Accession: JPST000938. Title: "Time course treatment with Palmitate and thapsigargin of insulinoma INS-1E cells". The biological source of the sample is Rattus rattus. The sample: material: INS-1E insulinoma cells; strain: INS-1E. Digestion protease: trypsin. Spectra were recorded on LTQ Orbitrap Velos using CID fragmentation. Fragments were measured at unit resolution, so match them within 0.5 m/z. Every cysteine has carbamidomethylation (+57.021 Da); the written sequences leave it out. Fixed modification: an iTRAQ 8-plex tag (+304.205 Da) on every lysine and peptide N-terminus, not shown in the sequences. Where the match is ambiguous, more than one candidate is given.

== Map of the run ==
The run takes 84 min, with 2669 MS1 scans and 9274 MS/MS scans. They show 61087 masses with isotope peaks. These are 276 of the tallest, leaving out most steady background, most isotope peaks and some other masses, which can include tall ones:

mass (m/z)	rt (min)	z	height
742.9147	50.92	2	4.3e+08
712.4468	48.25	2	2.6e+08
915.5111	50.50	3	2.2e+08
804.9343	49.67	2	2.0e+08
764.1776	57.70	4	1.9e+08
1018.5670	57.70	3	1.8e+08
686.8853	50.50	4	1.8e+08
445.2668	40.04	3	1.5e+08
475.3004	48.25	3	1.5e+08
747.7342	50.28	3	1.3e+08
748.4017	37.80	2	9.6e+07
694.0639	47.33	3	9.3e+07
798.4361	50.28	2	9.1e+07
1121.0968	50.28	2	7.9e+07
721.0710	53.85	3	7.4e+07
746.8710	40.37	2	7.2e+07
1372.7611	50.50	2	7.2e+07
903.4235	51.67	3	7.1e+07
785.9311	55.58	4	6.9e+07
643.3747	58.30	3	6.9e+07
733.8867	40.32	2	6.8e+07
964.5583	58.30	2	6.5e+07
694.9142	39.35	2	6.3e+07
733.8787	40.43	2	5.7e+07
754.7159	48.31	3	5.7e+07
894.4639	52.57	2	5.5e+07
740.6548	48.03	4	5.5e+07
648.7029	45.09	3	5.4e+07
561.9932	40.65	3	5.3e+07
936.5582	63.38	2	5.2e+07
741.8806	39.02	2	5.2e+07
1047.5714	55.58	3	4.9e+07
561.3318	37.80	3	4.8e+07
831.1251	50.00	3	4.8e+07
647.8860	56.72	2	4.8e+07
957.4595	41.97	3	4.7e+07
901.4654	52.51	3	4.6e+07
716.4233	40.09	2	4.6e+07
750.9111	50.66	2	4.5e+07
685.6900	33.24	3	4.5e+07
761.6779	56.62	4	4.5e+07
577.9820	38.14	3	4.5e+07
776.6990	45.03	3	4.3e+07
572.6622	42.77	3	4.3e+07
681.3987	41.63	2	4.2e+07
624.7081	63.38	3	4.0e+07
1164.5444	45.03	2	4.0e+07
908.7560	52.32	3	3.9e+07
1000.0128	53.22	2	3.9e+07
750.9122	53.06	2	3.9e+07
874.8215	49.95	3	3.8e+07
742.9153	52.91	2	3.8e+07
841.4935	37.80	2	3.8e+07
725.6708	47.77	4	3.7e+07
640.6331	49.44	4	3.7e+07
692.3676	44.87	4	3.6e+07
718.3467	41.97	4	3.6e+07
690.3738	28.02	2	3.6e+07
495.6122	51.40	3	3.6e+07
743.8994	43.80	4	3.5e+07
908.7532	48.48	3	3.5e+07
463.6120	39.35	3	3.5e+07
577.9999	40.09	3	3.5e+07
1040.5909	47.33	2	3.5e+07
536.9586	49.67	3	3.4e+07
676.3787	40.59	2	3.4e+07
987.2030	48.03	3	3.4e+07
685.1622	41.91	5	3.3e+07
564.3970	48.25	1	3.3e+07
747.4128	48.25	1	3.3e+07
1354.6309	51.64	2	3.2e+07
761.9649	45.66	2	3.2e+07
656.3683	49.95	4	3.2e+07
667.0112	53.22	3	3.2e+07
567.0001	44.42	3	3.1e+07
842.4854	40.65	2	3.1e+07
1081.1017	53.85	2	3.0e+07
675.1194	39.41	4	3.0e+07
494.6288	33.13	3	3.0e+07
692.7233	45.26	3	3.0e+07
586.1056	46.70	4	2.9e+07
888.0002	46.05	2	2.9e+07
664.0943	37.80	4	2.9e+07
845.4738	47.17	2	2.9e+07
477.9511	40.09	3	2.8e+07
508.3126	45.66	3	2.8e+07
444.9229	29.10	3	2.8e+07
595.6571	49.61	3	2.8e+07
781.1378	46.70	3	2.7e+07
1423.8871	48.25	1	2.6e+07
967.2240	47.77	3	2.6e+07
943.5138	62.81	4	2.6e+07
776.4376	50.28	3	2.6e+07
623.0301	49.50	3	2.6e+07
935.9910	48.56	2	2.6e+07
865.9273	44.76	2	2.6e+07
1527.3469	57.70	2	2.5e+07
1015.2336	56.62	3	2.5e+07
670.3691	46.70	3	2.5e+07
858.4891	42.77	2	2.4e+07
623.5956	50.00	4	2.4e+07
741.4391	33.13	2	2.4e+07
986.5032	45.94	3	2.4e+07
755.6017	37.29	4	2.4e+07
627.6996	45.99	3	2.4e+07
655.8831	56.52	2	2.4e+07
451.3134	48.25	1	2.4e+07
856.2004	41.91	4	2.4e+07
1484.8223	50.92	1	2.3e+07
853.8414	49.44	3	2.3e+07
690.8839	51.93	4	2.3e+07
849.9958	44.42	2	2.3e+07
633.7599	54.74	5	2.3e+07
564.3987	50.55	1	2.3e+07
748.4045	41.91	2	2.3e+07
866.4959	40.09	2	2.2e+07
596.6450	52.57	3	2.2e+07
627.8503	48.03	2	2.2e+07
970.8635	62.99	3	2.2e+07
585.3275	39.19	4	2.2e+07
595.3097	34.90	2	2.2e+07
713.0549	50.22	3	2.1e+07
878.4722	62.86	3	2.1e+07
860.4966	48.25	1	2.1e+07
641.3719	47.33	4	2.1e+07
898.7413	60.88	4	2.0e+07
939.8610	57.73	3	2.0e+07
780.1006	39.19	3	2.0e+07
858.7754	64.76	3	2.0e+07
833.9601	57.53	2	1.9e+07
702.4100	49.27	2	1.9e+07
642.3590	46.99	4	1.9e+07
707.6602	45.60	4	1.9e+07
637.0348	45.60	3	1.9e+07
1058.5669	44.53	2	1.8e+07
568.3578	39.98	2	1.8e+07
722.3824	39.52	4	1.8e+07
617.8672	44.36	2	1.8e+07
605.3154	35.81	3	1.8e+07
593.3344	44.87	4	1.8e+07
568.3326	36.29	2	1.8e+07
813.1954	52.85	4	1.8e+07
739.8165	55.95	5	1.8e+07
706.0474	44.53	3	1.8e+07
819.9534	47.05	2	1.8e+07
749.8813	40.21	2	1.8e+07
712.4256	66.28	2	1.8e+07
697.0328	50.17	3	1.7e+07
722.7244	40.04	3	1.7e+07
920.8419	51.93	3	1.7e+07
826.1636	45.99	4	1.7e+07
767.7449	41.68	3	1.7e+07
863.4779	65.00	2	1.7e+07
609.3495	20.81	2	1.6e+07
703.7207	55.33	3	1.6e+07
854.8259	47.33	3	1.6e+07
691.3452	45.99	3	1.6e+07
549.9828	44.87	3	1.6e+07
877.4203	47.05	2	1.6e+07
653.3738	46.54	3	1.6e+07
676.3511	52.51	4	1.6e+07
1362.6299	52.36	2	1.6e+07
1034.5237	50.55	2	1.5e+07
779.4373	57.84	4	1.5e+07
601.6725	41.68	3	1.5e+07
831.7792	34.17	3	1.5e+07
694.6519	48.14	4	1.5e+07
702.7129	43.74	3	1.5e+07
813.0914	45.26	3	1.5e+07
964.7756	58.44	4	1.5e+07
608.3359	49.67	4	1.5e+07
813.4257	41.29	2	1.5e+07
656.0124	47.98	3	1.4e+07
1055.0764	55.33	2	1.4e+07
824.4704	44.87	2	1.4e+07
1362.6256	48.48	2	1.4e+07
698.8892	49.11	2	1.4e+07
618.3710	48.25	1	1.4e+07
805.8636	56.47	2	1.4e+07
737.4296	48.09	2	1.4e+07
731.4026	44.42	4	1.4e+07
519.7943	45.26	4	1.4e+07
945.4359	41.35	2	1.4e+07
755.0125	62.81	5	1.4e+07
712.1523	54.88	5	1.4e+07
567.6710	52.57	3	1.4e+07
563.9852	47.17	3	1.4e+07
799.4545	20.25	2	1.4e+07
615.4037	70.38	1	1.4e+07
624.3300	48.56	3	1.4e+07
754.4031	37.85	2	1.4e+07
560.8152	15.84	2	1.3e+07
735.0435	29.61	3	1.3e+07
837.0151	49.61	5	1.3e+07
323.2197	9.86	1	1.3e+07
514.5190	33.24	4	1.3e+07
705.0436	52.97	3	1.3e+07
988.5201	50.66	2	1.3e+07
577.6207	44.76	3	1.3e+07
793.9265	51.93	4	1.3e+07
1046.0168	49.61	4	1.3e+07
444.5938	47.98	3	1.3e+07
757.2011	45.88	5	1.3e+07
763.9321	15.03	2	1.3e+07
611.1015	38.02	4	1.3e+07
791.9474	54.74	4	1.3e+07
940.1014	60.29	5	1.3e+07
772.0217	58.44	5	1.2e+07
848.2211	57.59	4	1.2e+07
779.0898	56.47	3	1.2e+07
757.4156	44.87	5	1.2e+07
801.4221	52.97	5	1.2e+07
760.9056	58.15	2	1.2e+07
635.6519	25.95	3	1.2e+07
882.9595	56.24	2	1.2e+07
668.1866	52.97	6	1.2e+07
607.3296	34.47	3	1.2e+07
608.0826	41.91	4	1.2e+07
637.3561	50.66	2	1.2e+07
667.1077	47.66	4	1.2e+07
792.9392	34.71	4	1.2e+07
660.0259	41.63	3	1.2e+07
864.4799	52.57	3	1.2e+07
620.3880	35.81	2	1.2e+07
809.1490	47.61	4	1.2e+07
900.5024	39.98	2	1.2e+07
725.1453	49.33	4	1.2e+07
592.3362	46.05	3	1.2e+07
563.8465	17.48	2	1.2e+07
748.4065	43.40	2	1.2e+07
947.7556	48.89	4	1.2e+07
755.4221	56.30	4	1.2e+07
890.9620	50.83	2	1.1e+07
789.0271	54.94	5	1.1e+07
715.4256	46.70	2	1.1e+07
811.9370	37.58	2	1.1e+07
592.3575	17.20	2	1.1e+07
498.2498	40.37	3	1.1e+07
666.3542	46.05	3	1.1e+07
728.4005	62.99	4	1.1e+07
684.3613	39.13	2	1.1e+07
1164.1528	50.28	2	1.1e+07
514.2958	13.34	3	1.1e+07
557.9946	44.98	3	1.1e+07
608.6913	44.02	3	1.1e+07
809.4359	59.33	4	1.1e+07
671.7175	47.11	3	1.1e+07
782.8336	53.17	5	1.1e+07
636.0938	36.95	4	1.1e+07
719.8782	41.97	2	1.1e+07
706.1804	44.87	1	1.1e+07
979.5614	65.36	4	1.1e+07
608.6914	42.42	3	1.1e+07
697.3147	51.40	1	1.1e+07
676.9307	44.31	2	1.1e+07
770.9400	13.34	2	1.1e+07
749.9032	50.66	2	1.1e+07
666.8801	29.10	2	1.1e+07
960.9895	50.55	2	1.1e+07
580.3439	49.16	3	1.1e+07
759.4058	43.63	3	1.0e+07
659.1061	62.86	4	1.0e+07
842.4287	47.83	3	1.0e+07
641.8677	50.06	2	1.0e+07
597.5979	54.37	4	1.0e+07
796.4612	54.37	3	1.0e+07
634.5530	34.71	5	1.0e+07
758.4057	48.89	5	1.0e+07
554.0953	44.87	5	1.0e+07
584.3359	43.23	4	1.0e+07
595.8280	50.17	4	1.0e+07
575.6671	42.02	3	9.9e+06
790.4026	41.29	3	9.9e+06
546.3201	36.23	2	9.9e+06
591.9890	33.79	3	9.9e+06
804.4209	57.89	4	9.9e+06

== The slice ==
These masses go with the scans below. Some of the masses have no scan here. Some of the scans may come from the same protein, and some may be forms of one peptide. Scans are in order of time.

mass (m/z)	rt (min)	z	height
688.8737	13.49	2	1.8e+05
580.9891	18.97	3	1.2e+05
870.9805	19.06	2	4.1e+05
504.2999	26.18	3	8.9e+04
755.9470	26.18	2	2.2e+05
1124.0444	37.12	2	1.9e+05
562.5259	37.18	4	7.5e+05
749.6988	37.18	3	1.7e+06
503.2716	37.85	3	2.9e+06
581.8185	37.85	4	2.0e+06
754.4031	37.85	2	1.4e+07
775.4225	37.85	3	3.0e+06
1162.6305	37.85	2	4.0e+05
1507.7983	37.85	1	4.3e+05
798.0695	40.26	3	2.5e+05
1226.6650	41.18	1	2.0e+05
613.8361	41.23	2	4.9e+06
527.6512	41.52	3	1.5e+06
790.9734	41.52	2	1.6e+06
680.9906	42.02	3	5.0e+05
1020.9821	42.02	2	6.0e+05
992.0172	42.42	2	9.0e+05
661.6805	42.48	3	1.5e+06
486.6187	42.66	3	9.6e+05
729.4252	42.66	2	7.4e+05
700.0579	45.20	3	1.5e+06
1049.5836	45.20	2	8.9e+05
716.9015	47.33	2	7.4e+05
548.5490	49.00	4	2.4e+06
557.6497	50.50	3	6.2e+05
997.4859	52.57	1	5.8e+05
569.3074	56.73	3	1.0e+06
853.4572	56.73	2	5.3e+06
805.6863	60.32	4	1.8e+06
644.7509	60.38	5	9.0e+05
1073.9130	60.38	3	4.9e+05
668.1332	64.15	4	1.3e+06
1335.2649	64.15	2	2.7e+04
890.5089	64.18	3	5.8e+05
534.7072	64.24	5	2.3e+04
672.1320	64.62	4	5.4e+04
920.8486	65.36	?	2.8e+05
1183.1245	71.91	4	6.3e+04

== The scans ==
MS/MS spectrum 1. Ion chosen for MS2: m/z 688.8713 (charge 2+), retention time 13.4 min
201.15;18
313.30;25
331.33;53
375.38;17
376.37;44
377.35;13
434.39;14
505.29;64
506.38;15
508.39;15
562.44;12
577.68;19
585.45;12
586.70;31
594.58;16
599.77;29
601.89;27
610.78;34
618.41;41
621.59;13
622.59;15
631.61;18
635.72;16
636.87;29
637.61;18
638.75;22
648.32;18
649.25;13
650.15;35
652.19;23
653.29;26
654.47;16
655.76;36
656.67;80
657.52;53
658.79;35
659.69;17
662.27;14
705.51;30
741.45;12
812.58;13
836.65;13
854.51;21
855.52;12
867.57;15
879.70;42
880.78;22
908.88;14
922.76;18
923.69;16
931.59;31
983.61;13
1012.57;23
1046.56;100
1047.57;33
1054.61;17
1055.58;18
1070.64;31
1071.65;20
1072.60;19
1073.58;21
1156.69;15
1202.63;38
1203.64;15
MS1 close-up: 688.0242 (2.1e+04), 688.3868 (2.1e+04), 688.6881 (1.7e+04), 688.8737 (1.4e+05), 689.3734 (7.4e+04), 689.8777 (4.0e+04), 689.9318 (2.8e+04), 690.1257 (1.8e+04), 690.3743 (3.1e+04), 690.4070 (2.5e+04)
Best candidate: AELSPEDRR 80%
Explained peaks:
- 313.30: y2-H2O
- 331.33: y2
- 376.37: b1
- 377.35: b1 13C
- 505.29: b2
- 506.38: b2 13C
- 601.89: b8^2
- 618.41: b3
- 705.51: b4
- 741.45: y6-H2O
- 854.51: y7-H2O
- 931.59: b6
- 1046.56: b7
- 1047.57: b7 13C
- 1202.63: b8
- 1203.64: b8 13C

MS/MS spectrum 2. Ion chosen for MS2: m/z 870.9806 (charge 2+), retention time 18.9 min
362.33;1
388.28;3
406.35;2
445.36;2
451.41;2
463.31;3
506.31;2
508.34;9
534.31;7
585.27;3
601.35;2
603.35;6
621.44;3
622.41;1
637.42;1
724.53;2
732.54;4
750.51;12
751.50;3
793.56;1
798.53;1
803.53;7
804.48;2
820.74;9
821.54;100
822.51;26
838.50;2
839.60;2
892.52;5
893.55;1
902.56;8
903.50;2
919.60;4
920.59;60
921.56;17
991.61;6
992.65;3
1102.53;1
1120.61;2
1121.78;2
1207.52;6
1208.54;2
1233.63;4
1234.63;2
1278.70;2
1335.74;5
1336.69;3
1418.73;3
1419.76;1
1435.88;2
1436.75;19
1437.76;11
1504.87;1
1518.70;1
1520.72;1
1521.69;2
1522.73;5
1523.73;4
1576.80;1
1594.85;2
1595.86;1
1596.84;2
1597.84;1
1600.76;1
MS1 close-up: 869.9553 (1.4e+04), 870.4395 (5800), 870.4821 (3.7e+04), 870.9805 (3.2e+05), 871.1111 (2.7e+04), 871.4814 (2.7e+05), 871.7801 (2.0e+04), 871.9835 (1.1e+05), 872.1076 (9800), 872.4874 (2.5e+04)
Best candidate: TGASEAVPSEGK 99%
Explained peaks:
- 406.35: b1
- 445.36: b2-H2O
- 451.41: y1
- 463.31: b2
- 506.31: a3
- 508.34: y2
- 534.31: b3
- 603.35: b4-H2O
- 621.44: b4
- 622.41: b4 13C
- 637.42: y3
- 732.54: b5-H2O
- 750.51: b5
- 751.50: b5 13C
- 821.54: y5
- 822.51: y5 13C
- 892.52: a7
- 920.59: y6
- 921.56: y6 13C
- 991.61: y7
- 992.65: y7 13C
- 1233.63: b10
- 1234.63: b10 13C
- 1278.70: y10
- 1335.74: y11
- 1336.69: y11 13C

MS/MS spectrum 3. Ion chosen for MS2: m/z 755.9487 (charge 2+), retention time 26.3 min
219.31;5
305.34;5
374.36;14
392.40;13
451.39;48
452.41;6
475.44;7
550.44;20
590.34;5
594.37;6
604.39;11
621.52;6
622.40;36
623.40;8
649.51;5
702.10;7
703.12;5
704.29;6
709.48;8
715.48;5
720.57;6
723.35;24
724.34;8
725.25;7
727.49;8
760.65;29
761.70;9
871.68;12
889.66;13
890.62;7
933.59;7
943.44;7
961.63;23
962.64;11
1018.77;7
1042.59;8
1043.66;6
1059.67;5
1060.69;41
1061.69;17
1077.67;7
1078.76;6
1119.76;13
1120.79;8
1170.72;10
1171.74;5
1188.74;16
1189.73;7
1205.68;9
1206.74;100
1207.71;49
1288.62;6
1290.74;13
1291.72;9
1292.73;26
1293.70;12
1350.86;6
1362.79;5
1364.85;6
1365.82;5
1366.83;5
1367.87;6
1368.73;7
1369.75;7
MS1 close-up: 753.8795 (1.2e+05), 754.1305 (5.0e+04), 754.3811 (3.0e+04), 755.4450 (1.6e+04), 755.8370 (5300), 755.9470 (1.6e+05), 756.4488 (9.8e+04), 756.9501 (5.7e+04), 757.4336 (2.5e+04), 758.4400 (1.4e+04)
Best candidate: STEEPIVK 99%
Explained peaks:
- 392.40: b1
- 451.39: y1
- 452.41: y1 13C
- 475.44: b2-H2O
- 550.44: y2
- 594.37: a3
- 604.39: b3-H2O
- 622.40: b3
- 623.40: b3 13C
- 760.65: y4
- 761.70: y4 13C
- 871.68: y5-H2O
- 889.66: y5
- 890.62: y5 13C
- 933.59: a6
- 961.63: b6
- 962.64: b6 13C
- 1018.77: y6
- 1042.59: b7-H2O
- 1060.69: b7
- 1061.69: b7 13C
- 1119.76: y7
- 1120.79: y7 13C

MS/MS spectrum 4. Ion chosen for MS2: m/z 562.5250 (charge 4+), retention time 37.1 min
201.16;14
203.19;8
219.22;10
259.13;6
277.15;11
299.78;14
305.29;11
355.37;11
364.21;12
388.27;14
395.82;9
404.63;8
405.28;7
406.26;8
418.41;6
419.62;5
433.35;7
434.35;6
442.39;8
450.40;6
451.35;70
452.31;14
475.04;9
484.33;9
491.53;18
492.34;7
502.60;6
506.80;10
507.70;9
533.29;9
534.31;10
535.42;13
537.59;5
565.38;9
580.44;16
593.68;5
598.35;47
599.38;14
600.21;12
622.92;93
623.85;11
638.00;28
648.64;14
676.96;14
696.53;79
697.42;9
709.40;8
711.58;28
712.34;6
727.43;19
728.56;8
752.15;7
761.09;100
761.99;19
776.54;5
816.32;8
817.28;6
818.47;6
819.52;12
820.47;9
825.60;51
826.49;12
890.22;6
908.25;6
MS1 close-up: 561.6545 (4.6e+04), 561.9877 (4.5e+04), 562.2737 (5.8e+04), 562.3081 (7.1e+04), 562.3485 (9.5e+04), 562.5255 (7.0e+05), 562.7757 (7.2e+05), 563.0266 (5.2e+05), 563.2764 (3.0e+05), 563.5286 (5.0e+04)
Best candidate: RM[+15.9949]TGSEFDFEEM[+15.9949]K 95%
Explained peaks:
- 299.78: y2^2
- 355.37: b3^2
- 364.21: y3^2
- 451.35: y1
- 452.31: y1 13C
- 565.38: b7^2
- 580.44: a2 or y2-H2O
- 598.35: y2
- 599.38: y2 13C
- 622.92: b8^2
- 696.53: b9^2
- 727.43: y3
- 728.56: y3 13C
- 761.09: b10^2
- 825.60: b11^2

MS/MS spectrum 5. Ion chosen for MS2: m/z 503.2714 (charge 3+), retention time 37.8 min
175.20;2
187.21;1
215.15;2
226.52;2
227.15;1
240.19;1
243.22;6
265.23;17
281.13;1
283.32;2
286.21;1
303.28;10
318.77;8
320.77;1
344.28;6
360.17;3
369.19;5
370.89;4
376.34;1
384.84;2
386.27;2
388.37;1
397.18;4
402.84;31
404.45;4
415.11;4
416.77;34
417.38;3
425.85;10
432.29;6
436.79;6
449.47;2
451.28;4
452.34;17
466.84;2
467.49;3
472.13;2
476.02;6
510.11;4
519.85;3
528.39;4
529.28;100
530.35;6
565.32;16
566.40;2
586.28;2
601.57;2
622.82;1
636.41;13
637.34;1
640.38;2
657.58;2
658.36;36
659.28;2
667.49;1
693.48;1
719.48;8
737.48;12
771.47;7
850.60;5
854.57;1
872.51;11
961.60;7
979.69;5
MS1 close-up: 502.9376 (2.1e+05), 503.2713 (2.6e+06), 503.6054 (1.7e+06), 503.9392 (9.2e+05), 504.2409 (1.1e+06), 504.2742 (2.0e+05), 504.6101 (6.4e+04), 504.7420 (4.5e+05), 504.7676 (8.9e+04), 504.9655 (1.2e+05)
Best candidate: M[+15.9949]LATLEPEQR 99%
Explained peaks:
- 265.23: y4^2
- 303.28: y2
- 416.77: b5-H2O^2
- 425.85: b5^2
- 432.29: y3
- 436.79: y7^2
- 452.34: b1
- 519.85: y9-H2O^2
- 529.28: y4
- 530.35: y4 13C
- 565.32: b2
- 566.40: b2 13C
- 636.41: b3
- 637.34: b3 13C
- 658.36: y5
- 659.28: y5 13C
- 719.48: b4-H2O
- 737.48: b4
- 771.47: y6
- 850.60: b5
- 872.51: y7
- 961.60: b6-H2O
- 979.69: b6

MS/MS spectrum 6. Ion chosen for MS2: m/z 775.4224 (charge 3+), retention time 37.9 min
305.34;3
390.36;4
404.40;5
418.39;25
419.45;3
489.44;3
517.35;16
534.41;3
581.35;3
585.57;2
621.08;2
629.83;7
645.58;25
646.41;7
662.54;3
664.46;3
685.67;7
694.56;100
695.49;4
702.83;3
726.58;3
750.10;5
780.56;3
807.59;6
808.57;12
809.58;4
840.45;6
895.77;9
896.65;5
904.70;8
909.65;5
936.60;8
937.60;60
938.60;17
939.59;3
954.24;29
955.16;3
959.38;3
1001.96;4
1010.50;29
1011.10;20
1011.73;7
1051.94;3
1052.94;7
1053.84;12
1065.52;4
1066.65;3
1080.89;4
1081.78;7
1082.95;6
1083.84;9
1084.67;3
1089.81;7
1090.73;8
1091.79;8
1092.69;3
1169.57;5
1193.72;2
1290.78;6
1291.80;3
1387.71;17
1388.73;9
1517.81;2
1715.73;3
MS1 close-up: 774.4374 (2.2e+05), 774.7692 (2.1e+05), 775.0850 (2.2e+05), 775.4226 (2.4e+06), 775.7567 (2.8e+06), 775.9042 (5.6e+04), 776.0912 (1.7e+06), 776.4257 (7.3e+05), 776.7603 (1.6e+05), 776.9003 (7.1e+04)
Best candidate: LVQYEPPQEEKRAE 99%
Explained peaks:
- 390.36: a1
- 404.40: y4^2
- 418.39: b1
- 419.45: b1 13C
- 489.44: a2
- 517.35: b2
- 645.58: b3
- 646.41: b3 13C
- 694.56: y9^2
- 780.56: a4
- 807.59: y4
- 808.57: b4
- 809.58: b4 13C
- 840.45: y11^2
- 895.77: y12-H2O^2
- 904.70: y12^2
- 936.60: y5
- 937.60: b5
- 938.60: b5 13C
- 954.24: y13^2
- 1053.84: b12^2
- 1065.52: y6
- 1066.65: y6 13C
- 1193.72: y7
- 1290.78: y8
- 1291.80: y8 13C
- 1387.71: y9
- 1517.81: b10

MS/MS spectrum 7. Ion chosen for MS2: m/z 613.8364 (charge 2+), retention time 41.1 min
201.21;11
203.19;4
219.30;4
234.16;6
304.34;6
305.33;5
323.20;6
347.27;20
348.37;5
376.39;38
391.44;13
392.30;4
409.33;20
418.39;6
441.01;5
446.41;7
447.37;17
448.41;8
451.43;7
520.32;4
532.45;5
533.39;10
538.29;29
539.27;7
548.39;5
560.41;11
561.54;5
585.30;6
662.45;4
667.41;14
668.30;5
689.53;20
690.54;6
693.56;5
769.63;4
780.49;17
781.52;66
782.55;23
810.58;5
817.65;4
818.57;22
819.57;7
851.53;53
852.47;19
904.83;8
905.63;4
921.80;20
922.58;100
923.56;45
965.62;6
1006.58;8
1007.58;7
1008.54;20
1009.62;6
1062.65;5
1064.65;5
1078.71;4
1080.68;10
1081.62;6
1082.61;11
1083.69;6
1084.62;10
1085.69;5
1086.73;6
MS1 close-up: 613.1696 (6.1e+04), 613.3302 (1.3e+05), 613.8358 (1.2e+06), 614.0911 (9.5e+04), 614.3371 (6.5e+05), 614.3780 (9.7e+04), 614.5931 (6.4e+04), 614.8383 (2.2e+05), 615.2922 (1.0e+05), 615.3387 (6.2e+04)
Best candidate: AALEEFSR 99%
Explained peaks:
- 376.39: b1
- 409.33: y3
- 447.37: b2
- 520.32: y4-H2O
- 532.45: a3
- 538.29: y4
- 539.27: y4 13C
- 560.41: b3
- 561.54: b3 13C
- 667.41: y5
- 668.30: y5 13C
- 689.53: b4
- 690.54: b4 13C
- 780.49: y6
- 818.57: b5
- 819.57: b5 13C
- 851.53: y7
- 852.47: y7 13C
- 965.62: b6

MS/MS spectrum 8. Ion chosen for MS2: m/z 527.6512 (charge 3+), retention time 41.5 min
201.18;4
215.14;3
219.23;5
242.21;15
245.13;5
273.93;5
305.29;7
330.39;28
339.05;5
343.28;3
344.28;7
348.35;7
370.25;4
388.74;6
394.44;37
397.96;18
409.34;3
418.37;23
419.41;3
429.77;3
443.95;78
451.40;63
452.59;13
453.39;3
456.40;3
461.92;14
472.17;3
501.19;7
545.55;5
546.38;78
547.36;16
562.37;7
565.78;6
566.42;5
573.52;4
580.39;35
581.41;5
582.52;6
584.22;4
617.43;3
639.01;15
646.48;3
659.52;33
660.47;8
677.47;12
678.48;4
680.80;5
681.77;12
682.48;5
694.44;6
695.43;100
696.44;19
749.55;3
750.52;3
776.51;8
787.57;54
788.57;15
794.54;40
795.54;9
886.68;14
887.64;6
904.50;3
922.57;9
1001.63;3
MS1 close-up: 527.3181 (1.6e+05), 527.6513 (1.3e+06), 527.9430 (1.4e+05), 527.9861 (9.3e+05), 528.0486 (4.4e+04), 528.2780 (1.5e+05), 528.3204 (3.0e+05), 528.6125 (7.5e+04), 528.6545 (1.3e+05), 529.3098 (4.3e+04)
Best candidate: LQIQVDEK 99%
Explained peaks:
- 330.39: b3^2
- 394.44: b4^2
- 397.96: y4^2
- 418.37: b1
- 419.41: b1 13C
- 443.95: b5^2
- 451.40: y1
- 452.59: y1 13C
- 461.92: y5^2
- 546.38: b2
- 547.36: b2 13C
- 562.37: y2-H2O
- 580.39: y2
- 581.41: y2 13C
- 582.52: y7^2
- 659.52: b3
- 660.47: b3 13C
- 677.47: y3-H2O
- 695.43: y3
- 696.44: y3 13C
- 776.51: y4-H2O
- 787.57: b4
- 788.57: b4 13C
- 794.54: y4
- 795.54: y4 13C
- 886.68: b5
- 887.64: b5 13C
- 922.57: y5
- 1001.63: b6

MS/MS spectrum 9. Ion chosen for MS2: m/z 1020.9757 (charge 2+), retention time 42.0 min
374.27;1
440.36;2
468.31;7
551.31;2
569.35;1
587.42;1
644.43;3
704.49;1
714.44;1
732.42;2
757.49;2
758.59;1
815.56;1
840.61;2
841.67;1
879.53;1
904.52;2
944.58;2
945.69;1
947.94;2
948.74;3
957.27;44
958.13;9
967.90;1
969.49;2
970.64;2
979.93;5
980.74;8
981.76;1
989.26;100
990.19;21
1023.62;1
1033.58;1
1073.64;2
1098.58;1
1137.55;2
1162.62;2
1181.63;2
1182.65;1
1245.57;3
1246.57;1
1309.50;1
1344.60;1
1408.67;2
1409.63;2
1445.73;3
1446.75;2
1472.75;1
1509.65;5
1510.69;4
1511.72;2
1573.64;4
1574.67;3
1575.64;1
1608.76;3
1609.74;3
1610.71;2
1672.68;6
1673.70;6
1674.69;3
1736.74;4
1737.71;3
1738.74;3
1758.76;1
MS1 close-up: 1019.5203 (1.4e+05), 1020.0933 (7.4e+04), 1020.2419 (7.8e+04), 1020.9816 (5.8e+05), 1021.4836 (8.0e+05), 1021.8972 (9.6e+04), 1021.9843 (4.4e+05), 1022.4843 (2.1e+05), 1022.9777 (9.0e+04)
Best candidate: YTYM[+15.9949]EEM[+15.9949]LGNVAGAR 90%
Explained peaks:
- 468.31: b1
- 644.43: y7
- 732.42: b3
- 980.74: a5
- 1573.64: y14
- 1574.67: y14 13C

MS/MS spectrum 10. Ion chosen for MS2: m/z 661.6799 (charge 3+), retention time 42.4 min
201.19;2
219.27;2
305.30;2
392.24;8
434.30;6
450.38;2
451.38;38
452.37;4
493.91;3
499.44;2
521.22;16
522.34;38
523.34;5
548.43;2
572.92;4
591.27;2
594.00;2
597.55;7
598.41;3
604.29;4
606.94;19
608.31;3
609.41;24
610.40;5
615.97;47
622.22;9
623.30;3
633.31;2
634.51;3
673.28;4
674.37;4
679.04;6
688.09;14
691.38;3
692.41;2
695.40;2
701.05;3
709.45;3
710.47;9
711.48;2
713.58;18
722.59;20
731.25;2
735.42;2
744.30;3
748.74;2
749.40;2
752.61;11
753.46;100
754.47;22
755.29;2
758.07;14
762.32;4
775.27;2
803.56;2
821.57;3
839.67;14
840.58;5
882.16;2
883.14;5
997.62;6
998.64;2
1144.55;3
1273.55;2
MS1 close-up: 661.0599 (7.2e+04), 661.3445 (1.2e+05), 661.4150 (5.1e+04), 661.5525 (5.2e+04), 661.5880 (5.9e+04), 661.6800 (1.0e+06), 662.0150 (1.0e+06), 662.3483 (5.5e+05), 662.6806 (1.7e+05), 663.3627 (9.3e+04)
Best candidate: EYGVPFM[+15.9949]ETSAK 99%
Explained peaks:
- 451.38: y1
- 452.37: y1 13C
- 493.91: y6^2
- 522.34: y2
- 523.34: y2 13C
- 572.92: b7^2
- 606.94: y8-H2O^2
- 609.41: y3
- 610.40: y3 13C
- 615.97: y8^2
- 679.04: b9-H2O^2
- 688.09: b9^2
- 710.47: y4
- 711.48: y4 13C
- 722.59: b10-H2O^2
- 735.42: b4-H2O
- 753.46: b4
- 754.47: b4 13C
- 758.07: b11-H2O^2
- 821.57: y5-H2O
- 839.67: y5
- 840.58: y5 13C
- 997.62: b6
- 998.64: b6 13C
- 1144.55: b7

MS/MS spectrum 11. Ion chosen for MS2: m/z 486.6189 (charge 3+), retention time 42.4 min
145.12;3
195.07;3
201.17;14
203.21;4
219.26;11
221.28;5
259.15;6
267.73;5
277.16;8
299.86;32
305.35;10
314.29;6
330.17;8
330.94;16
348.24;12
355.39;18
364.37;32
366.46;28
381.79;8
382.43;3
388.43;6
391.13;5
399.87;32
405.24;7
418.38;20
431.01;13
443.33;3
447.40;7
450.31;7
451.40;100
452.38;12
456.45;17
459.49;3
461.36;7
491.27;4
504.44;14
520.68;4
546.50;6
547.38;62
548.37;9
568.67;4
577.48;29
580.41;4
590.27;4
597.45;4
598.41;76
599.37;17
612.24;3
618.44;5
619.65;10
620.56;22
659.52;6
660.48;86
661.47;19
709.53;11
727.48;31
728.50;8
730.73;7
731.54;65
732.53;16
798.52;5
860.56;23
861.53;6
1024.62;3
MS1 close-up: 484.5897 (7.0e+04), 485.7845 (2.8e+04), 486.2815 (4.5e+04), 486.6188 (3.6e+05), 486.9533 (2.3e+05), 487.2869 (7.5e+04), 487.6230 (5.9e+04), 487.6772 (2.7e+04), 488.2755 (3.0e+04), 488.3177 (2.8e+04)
Best candidate: LELAEM[+15.9949]K 99%
Explained peaks:
- 299.86: y2^2
- 330.94: b3^2
- 364.37: y3^2
- 366.46: b4^2
- 399.87: y4^2
- 418.38: b1
- 431.01: b5^2
- 451.40: y1
- 452.38: y1 13C
- 456.45: y5^2
- 504.44: b6^2
- 547.38: b2
- 548.37: b2 13C
- 580.41: y2-H2O
- 598.41: y2
- 599.37: y2 13C
- 660.48: b3
- 661.47: b3 13C
- 709.53: y3-H2O
- 727.48: y3
- 728.50: y3 13C
- 731.54: b4
- 732.53: b4 13C
- 798.52: y4
- 860.56: b5
- 861.53: b5 13C

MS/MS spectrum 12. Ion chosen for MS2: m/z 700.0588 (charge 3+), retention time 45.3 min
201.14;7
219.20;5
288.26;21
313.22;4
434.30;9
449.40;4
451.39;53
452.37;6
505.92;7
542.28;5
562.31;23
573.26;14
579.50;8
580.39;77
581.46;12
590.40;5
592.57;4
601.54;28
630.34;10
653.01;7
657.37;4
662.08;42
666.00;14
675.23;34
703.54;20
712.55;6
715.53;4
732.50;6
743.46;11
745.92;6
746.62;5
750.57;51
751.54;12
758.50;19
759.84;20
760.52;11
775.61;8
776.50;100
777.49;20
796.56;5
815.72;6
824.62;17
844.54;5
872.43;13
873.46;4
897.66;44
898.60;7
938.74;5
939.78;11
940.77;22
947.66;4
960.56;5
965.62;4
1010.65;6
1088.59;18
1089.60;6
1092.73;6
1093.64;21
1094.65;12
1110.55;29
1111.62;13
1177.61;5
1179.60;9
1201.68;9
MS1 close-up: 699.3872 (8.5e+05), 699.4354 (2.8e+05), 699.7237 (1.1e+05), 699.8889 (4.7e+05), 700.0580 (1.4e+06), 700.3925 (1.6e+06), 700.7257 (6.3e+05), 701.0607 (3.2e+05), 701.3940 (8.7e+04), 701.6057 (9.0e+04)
Best candidate: EQLTPSQLM[+15.9949]GLEK 99%
Explained peaks:
- 434.30: b1
- 449.40: y5^2
- 451.39: y1
- 452.37: y1 13C
- 505.92: y6^2
- 562.31: b2
- 580.39: y2
- 581.46: y2 13C
- 592.57: b8-H2O^2
- 601.54: b8^2
- 653.01: y9-H2O^2
- 657.37: b3-H2O
- 662.08: y9^2
- 666.00: b9-H2O^2
- 675.23: b9^2
- 703.54: b10^2 or y10-H2O^2
- 712.55: y10^2
- 732.50: y4-H2O
- 750.57: y4
- 751.54: y4 13C
- 758.50: b4-H2O
- 759.84: b11^2 or y11-H2O^2
- 776.50: b4
- 777.49: b4 13C
- 824.62: b12^2
- 897.66: y5
- 898.60: y5 13C
- 960.56: b6
- 1010.65: y6
- 1088.59: b7
- 1089.60: b7 13C
- 1201.68: b8

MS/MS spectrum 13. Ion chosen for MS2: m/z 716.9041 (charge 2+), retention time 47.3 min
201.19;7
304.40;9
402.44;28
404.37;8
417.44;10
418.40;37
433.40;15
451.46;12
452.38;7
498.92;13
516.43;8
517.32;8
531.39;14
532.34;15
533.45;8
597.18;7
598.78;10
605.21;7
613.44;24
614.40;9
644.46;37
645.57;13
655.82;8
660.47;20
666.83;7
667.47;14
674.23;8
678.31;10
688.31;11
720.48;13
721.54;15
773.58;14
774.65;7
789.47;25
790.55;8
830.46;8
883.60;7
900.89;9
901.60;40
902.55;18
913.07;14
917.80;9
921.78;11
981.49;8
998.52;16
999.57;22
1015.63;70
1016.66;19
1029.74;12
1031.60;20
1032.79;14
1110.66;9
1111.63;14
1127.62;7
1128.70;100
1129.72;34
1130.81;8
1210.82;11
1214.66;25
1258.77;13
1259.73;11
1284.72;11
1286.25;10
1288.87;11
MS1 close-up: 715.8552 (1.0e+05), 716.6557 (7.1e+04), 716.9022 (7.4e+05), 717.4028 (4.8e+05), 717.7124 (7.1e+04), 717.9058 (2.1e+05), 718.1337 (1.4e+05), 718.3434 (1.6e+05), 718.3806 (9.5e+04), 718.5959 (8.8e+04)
Best candidate: LNQELENLR 99%
Explained peaks:
- 402.44: y3
- 418.40: b1
- 451.46: y7^2
- 531.39: y4
- 532.34: b2
- 644.46: y5
- 645.57: y5 13C
- 660.47: b3
- 773.58: y6
- 774.65: y6 13C
- 789.47: b4
- 790.55: b4 13C
- 883.60: y7-H2O
- 901.60: y7
- 1015.63: y8
- 1016.66: y8 13C
- 1031.60: b6
- 1032.79: b6 13C
- 1127.62: b7-H2O
- 1128.70: b7-NH3
- 1129.72: b7-NH3 13C
- 1258.77: b8
- 1259.73: b8 13C

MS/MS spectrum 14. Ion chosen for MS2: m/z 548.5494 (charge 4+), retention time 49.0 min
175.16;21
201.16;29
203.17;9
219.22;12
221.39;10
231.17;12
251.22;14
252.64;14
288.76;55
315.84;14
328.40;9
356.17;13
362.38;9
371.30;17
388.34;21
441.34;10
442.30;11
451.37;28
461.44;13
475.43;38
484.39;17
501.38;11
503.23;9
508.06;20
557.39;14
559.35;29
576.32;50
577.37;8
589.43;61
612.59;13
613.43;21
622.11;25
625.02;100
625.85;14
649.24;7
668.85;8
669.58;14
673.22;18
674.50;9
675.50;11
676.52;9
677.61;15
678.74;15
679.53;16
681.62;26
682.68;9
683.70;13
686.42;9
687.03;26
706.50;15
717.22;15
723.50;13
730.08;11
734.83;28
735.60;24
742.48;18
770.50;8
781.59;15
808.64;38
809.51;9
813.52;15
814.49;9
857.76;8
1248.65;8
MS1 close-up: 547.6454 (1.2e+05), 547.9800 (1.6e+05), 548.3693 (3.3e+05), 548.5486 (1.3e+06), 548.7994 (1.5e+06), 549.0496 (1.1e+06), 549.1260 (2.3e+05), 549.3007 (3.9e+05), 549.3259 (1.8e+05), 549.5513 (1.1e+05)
Best candidate: RDFPEEVAIAEELGRR 99%
Explained peaks:
- 175.16: y1
- 231.17: b1^2
- 251.22: y4^2
- 288.76: b2^2
- 362.38: b3^2
- 388.34: y3
- 461.44: b1
- 475.43: b5^2
- 484.39: y4-NH3 or y13-H2O^3
- 501.38: y4
- 508.06: y9^2
- 557.39: y10^2
- 559.35: b2-NH3
- 576.32: b2
- 577.37: b2 13C
- 589.43: b7^2
- 622.11: y11^2
- 625.02: b8^2
- 681.62: b9^2
- 686.42: y12^2
- 706.50: b3-NH3
- 717.22: b10^2
- 723.50: b3
- 734.83: y13^2
- 742.48: y6-NH3
- 781.59: b11^2
- 808.64: y14^2
- 813.52: y7-NH3
- 814.49: y7-NH3 13C
- 1248.65: b8

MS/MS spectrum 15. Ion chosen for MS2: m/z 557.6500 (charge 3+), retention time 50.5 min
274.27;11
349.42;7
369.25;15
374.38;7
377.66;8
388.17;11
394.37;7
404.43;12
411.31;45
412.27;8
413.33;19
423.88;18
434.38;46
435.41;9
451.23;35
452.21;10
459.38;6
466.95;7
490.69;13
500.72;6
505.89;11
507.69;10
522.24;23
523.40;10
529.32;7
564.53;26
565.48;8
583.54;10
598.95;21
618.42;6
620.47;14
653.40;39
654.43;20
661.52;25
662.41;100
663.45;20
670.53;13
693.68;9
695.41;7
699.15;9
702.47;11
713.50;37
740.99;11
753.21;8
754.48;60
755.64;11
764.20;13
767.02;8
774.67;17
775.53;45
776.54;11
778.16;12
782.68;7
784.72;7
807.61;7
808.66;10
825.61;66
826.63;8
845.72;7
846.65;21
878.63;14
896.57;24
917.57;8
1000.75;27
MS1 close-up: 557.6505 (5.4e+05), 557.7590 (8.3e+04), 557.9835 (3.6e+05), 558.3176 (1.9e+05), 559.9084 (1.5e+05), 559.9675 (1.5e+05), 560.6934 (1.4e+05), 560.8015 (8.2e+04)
Best candidate: EIDIAATLEHVR 99%
Explained peaks:
- 274.27: y2
- 377.66: y6^2
- 394.37: y3-NH3
- 404.43: y7-H2O^2
- 411.31: y3
- 412.27: y3 13C
- 413.33: y7^2 or y11^3
- 434.38: b1
- 435.41: b1 13C
- 459.38: b6^2
- 529.32: b2-H2O
- 653.40: y5
- 654.43: y5 13C
- 662.41: b3
- 663.45: b3 13C
- 754.48: y6
- 755.64: y6 13C
- 775.53: b4
- 776.54: b4 13C
- 825.61: y7
- 826.63: y7 13C
- 846.65: b5
- 896.57: y8
- 917.57: b6

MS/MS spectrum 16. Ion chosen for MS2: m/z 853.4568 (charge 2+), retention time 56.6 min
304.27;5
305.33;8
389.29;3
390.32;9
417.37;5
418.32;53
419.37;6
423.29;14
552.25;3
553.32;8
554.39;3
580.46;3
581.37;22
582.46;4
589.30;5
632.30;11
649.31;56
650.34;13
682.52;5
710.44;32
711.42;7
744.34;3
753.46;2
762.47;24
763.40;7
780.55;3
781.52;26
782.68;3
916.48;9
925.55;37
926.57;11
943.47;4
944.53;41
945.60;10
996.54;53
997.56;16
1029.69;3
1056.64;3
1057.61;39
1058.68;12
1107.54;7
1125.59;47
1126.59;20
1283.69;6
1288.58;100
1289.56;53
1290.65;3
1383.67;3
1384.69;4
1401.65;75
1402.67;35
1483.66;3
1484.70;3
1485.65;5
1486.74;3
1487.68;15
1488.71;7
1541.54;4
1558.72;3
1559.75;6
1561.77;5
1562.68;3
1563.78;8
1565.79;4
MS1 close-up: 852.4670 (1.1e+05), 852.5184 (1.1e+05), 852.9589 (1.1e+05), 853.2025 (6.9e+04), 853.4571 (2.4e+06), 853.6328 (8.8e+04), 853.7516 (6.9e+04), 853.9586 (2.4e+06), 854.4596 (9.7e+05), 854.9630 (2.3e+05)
Best candidate: LYEAYLPETFR 99%
Explained peaks:
- 304.27: y2-H2O
- 390.32: a1
- 418.32: b1
- 419.37: b1 13C
- 423.29: y3
- 552.25: y4
- 553.32: a2
- 581.37: b2
- 582.46: b2 13C
- 632.30: y5-NH3
- 649.31: y5
- 650.34: y5 13C
- 682.52: a3
- 710.44: b3
- 711.42: b3 13C
- 744.34: y6-H2O
- 753.46: a4
- 762.47: y6
- 781.52: b4
- 782.68: b4 13C
- 916.48: a5
- 925.55: y7
- 926.57: y7 13C
- 944.53: b5
- 945.60: b5 13C
- 996.54: y8
- 997.56: y8 13C
- 1029.69: a6
- 1057.61: b6
- 1058.68: b6 13C
- 1107.54: y9-H2O
- 1125.59: y9
- 1126.59: y9 13C
- 1283.69: b8
- 1288.58: y10
- 1289.56: y10 13C
- 1384.69: b9

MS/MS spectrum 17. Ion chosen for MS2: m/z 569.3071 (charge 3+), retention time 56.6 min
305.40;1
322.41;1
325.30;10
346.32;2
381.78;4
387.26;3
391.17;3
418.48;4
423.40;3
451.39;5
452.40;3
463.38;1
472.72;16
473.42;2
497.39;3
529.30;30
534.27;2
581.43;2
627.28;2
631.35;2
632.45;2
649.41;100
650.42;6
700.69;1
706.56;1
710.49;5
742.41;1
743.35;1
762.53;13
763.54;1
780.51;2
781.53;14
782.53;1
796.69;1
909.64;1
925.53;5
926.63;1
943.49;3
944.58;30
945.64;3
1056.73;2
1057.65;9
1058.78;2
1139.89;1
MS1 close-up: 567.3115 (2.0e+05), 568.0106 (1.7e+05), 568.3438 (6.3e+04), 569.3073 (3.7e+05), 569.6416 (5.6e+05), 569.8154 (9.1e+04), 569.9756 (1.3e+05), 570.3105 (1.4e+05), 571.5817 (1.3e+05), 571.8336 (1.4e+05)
Same neutral mass as scan 16, at another charge and at about the same time. The peaks in common include that scan's b3, b4, b5, b6, y3, y5, y6 and y7.
Best candidate: LYEAYLPETFR 99%
Explained peaks:
- 325.30: y5^2
- 381.78: y6^2
- 418.48: b1
- 423.40: y3
- 472.72: b5^2
- 529.30: b6^2
- 581.43: b2
- 631.35: y5-H2O
- 649.41: y5
- 650.42: y5 13C
- 710.49: b3
- 762.53: y6
- 781.53: b4
- 782.53: b4 13C
- 925.53: y7
- 926.63: y7 13C
- 944.58: b5
- 945.64: b5 13C
- 1057.65: b6
- 1058.78: b6 13C

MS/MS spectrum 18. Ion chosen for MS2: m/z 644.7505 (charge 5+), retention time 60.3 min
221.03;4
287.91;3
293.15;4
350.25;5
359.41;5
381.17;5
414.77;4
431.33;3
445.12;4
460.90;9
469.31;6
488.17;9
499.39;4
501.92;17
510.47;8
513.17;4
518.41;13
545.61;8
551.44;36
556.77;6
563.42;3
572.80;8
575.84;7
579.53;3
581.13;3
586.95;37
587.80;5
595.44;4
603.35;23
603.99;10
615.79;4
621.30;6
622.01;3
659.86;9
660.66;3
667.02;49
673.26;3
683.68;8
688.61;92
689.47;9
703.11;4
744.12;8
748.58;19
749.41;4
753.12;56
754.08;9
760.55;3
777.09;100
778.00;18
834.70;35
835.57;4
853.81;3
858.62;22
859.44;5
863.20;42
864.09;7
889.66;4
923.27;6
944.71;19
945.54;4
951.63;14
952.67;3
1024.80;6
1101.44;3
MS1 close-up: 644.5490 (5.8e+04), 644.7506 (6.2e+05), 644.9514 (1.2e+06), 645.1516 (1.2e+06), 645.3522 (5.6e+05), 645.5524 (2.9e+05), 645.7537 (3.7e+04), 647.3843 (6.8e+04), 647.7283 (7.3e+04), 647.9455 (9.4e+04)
Best candidate: IRADIEVACYGYEGIDAVKEALR 99%
Explained peaks:
- 359.41: y3
- 460.90: y5^2
- 488.17: y4
- 501.92: b6^2
- 551.44: b7^2
- 586.95: b8^2
- 603.35: y8^2
- 659.86: y9^2
- 667.02: b9^2
- 683.68: y15^3
- 688.61: y10^2
- 744.12: y11-H2O^2
- 748.58: b10^2
- 753.12: y11^2
- 760.55: b4
- 777.09: b11^2
- 834.70: y12^2
- 858.62: b12^2
- 863.20: y13^2
- 944.71: y14^2
- 951.63: b14^2
- 1024.80: y15^2

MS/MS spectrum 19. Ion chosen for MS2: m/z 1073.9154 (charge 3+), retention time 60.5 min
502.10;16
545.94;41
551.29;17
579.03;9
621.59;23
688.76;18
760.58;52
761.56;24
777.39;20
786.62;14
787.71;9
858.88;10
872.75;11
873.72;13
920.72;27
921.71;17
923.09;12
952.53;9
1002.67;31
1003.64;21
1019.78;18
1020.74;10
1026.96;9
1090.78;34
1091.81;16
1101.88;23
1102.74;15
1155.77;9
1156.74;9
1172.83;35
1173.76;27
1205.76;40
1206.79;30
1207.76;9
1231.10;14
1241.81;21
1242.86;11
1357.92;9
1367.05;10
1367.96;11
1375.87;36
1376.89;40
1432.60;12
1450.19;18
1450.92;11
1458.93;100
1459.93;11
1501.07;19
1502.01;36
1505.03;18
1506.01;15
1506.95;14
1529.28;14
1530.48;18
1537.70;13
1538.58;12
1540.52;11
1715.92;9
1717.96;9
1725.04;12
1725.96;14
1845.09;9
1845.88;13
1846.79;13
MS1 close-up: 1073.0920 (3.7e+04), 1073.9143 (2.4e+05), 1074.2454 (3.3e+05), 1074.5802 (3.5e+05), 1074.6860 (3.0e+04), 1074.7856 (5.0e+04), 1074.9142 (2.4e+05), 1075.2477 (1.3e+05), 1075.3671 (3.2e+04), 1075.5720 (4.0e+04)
Same neutral mass as scan 18, at another charge and at about the same time. The peaks in common include that scan's b4, b6^2, b12^2 and y10^2.
Best candidate: IRADIEVACYGYEGIDAVKEALR 99%
Explained peaks:
- 502.10: b6^2
- 545.94: y7^2
- 688.76: y10^2
- 760.58: b4
- 761.56: b4 13C
- 858.88: b12^2
- 873.72: b5
- 920.72: y5
- 921.71: y5 13C
- 923.09: b13^2
- 1002.67: b6
- 1003.64: b6 13C
- 1019.78: y6
- 1020.74: y6 13C
- 1090.78: y7
- 1091.81: y7 13C
- 1155.77: b8-NH3
- 1172.83: b8
- 1173.76: b8 13C
- 1205.76: y8
- 1206.79: y8 13C
- 1231.10: y19^2
- 1357.92: y10-H2O or b19-H2O^2
- 1367.05: b19^2
- 1375.87: y10
- 1505.03: y11
- 1506.01: y11 13C
- 1715.92: b12
- 1725.04: y13
- 1725.96: y13 13C
- 1845.09: b13

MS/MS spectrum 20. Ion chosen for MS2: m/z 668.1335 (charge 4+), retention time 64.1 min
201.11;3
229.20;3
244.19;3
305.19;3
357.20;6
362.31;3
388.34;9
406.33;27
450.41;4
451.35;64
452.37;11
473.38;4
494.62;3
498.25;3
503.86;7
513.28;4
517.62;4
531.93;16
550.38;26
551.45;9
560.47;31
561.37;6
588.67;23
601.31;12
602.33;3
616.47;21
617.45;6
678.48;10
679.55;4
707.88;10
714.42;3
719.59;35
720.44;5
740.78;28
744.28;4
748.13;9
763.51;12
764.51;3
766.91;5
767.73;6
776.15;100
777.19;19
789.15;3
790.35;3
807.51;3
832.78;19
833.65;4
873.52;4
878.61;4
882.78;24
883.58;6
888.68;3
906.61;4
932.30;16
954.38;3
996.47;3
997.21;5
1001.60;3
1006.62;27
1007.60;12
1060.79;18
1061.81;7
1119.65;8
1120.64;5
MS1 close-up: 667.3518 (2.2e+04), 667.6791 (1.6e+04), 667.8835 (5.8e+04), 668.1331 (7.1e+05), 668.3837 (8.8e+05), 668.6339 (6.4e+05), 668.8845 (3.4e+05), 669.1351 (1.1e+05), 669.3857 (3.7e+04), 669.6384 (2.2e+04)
Best candidate: TPLFDQIIDM[+15.9949]LRVEQVK 99%
Explained peaks:
- 406.33: b1
- 451.35: y1
- 452.37: y1 13C
- 531.93: y6^2
- 550.38: y2
- 551.45: y2 13C
- 560.47: b7^2
- 588.67: y7^2
- 616.47: b3
- 617.45: b3 13C
- 678.48: y3
- 679.55: y3 13C
- 719.59: y9^2
- 748.13: b10^2
- 763.51: b4
- 764.51: b4 13C
- 776.15: y10^2
- 807.51: y4
- 832.78: y11^2
- 873.52: b12-H2O^2
- 878.61: b5
- 882.78: b12^2
- 906.61: y5
- 932.30: b13^2
- 1006.62: b6
- 1007.60: b6 13C
- 1060.79: b15^2
- 1119.65: b7
- 1120.64: b7 13C

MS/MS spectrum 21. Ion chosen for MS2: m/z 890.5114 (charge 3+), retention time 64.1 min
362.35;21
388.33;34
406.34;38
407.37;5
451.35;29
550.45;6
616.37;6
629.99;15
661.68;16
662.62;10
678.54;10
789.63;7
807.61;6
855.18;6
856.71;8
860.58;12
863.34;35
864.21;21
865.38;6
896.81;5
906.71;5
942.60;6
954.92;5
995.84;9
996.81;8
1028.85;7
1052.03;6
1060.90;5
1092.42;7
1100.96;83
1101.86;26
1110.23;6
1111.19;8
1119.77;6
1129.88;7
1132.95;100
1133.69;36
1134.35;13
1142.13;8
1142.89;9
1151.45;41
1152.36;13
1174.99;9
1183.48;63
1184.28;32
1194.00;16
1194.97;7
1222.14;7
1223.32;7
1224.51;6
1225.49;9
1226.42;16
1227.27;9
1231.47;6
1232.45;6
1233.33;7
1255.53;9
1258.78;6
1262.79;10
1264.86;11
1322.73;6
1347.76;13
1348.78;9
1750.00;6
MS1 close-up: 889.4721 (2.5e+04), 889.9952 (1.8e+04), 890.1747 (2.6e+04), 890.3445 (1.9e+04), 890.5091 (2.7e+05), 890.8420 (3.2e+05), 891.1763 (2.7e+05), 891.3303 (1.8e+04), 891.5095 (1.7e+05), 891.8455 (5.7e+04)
Same neutral mass as scan 20, at another charge and at about the same time. Shared peaks include scan 20's b3, b7, b15^2, y1, y2, y3, y4 and y5.
Best candidate: TPLFDQIIDM[+15.9949]LRVEQVK 99%
Explained peaks:
- 406.34: b1
- 407.37: b1 13C
- 451.35: y1
- 550.45: y2
- 616.37: b3
- 678.54: y3
- 789.63: y4-H2O
- 807.61: y4
- 860.58: b5-H2O
- 896.81: y12^2
- 906.71: y5
- 1060.90: b15^2
- 1110.23: b16^2
- 1119.77: b7
- 1132.95: y16^2
- 1322.73: y8
- 1347.76: b9
- 1348.78: b9 13C

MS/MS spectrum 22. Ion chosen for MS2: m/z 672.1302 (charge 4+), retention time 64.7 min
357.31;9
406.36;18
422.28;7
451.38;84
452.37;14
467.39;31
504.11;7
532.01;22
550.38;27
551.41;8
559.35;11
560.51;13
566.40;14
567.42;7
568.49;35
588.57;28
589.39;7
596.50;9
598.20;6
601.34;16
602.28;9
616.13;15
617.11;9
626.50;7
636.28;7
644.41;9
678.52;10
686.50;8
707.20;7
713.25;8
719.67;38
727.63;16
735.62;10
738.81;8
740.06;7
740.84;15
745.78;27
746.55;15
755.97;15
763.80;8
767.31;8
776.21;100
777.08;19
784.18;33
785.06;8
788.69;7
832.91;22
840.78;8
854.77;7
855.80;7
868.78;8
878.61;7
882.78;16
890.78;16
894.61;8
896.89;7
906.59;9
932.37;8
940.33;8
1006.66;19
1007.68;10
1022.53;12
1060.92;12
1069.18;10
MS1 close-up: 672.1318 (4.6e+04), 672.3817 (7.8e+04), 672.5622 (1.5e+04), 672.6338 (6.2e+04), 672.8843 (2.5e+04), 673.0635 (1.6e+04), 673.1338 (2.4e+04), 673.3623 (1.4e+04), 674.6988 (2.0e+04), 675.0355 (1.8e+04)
Relative to scan 21, this peptide measures about 15.98 Da heavier. Recurring here: that scan's b1, y1, y2, y3 and y5.
Best candidate: TPLFDQIIDM[+31.9898]LRVEQVK 85%
Explained peaks:
- 406.36: b1
- 451.38: y1
- 452.37: y1 13C
- 532.01: y6^2
- 550.38: y2
- 551.41: y2 13C
- 588.57: y7^2 or a3
- 678.52: y3
- 727.63: y9^2
- 755.97: b10^2
- 784.18: y10^2
- 840.78: y11^2
- 878.61: b5
- 890.78: b12^2
- 906.59: y5
- 940.33: b13^2
- 1006.66: b6
- 1007.68: b6 13C

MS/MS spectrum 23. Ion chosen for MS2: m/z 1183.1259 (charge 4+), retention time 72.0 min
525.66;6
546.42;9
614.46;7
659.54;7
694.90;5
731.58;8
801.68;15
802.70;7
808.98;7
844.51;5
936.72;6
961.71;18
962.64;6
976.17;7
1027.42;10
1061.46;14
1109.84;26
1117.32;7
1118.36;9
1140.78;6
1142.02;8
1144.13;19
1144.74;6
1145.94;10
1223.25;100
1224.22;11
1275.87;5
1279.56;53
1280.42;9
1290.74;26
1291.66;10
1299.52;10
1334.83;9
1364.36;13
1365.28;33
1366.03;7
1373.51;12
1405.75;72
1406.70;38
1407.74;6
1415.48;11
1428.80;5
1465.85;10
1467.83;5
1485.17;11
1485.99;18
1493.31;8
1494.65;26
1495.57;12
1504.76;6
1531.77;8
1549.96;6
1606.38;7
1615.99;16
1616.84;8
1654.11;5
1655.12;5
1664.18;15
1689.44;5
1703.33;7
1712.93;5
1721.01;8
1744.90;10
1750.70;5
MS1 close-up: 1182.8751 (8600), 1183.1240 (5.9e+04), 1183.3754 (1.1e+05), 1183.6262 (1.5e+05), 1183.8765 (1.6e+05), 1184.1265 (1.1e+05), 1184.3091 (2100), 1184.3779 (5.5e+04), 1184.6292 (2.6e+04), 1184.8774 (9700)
Best candidate: LQIAACSNQDPLQGTTGLIPLLGIDVW[+31.9898]EHAYYLQYK 35%
Explained peaks:
- 546.42: b2
- 614.46: y2
- 659.54: b3
- 801.68: b5
- 802.70: b5 13C
- 961.71: b6
- 962.64: b6 13C
- 976.17: y12^2
- 1061.46: y14^2
- 1144.74: b8-H2O
- 1279.56: y18^2
- 1290.74: b9
- 1291.66: b9 13C
- 1364.36: y20^2
- 1405.75: b10
- 1406.70: b10 13C
- 1615.99: b12
- 1616.84: b12 13C
- 1654.11: y26-H2O^2

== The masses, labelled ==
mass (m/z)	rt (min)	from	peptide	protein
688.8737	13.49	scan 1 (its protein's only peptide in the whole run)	AELSPEDRR (uncertain)	Ccdc167, if the peptide is right (rests on one peptide)
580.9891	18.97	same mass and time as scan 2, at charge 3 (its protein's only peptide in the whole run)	TGASEAVPSEGK	Chga (rests on one peptide)
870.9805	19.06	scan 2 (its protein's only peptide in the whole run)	TGASEAVPSEGK	Chga (rests on one peptide)
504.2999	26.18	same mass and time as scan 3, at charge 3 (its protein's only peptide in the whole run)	STEEPIVK	Cul3 (rests on one peptide)
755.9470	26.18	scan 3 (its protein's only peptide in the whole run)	STEEPIVK	Cul3 (rests on one peptide)
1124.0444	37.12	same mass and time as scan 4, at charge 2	RM[+15.9949]TGSEFDFEEM[+15.9949]K	Gdi2
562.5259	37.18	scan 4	RM[+15.9949]TGSEFDFEEM[+15.9949]K	Gdi2
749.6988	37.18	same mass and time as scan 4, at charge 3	RM[+15.9949]TGSEFDFEEM[+15.9949]K	Gdi2
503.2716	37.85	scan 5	M[+15.9949]LATLEPEQR	Aldh18a1
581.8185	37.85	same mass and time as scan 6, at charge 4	LVQYEPPQEEKRAE	Mycbp
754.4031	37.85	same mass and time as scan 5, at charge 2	M[+15.9949]LATLEPEQR	Aldh18a1
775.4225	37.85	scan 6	LVQYEPPQEEKRAE	Mycbp
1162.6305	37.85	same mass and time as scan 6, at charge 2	LVQYEPPQEEKRAE	Mycbp
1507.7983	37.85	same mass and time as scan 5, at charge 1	M[+15.9949]LATLEPEQR	Aldh18a1
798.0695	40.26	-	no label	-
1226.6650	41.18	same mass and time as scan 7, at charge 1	AALEEFSR	a variant or close relative of Smarcc2
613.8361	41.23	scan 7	AALEEFSR	a variant or close relative of Smarcc2
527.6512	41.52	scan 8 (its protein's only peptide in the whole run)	LQIQVDEK	Iscu (rests on one peptide)
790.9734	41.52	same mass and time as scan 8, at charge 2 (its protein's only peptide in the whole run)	LQIQVDEK	Iscu (rests on one peptide)
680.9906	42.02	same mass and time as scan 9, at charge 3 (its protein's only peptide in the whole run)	YTYM[+15.9949]EEM[+15.9949]LGNVAGAR	Crnkl1 (rests on one peptide)
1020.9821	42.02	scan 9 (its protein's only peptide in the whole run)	YTYM[+15.9949]EEM[+15.9949]LGNVAGAR	Crnkl1 (rests on one peptide)
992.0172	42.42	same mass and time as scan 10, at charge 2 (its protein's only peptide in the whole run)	EYGVPFM[+15.9949]ETSAK	Rab37 (rests on one peptide)
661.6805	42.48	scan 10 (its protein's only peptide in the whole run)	EYGVPFM[+15.9949]ETSAK	Rab37 (rests on one peptide)
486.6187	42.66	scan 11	LELAEM[+15.9949]K	Mycbp
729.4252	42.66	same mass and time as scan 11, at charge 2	LELAEM[+15.9949]K	Mycbp
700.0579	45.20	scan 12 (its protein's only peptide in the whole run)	EQLTPSQLM[+15.9949]GLEK	Tfam (rests on one peptide)
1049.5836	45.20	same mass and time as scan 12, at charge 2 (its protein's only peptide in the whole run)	EQLTPSQLM[+15.9949]GLEK	Tfam (rests on one peptide)
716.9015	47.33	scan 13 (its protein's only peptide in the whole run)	LNQELENLR	Bst2 (rests on one peptide)
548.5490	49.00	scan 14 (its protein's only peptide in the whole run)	RDFPEEVAIAEELGRR	Gcg (rests on one peptide)
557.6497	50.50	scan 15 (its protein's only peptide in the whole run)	EIDIAATLEHVR	Ptprn (rests on one peptide)
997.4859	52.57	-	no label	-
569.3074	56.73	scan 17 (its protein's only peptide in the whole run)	LYEAYLPETFR	Smap2 (rests on one peptide)
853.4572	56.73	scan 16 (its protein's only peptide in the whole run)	LYEAYLPETFR	Smap2 (rests on one peptide)
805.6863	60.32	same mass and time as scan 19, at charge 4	IRADIEVACYGYEGIDAVKEALR	Eif2s1
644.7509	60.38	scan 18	IRADIEVACYGYEGIDAVKEALR	Eif2s1
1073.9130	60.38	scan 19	IRADIEVACYGYEGIDAVKEALR	Eif2s1
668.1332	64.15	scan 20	TPLFDQIIDM[+15.9949]LRVEQVK	Aldh18a1
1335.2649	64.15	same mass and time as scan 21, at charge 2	TPLFDQIIDM[+15.9949]LRVEQVK	Aldh18a1
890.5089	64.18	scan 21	TPLFDQIIDM[+15.9949]LRVEQVK	Aldh18a1
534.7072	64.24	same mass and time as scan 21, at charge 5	TPLFDQIIDM[+15.9949]LRVEQVK	Aldh18a1
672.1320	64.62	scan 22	TPLFDQIIDM[+31.9898]LRVEQVK	Aldh18a1
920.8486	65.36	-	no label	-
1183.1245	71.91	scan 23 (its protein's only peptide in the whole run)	LQIAACSNQDPLQGTTGLIPLLGIDVW[+31.9898]EHAYYLQYK (only a guess)	Sod2, if the peptide is right (rests on one peptide)

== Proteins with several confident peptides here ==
- Scans 5, 20, 21 and 22: 2 peptides of Delta-1-pyrroline-5-carboxylate synthase (Aldh18a1, A0A8I6AAN3, Rattus norvegicus). These scans cover residues 376-385 and 627-643 of its 795 residues.
- Scans 6 and 11: 2 peptides of RCG31143 (Mycbp, A6IS38, Rattus norvegicus). These scans cover residues 67-73 and 90-103 of its 103 residues.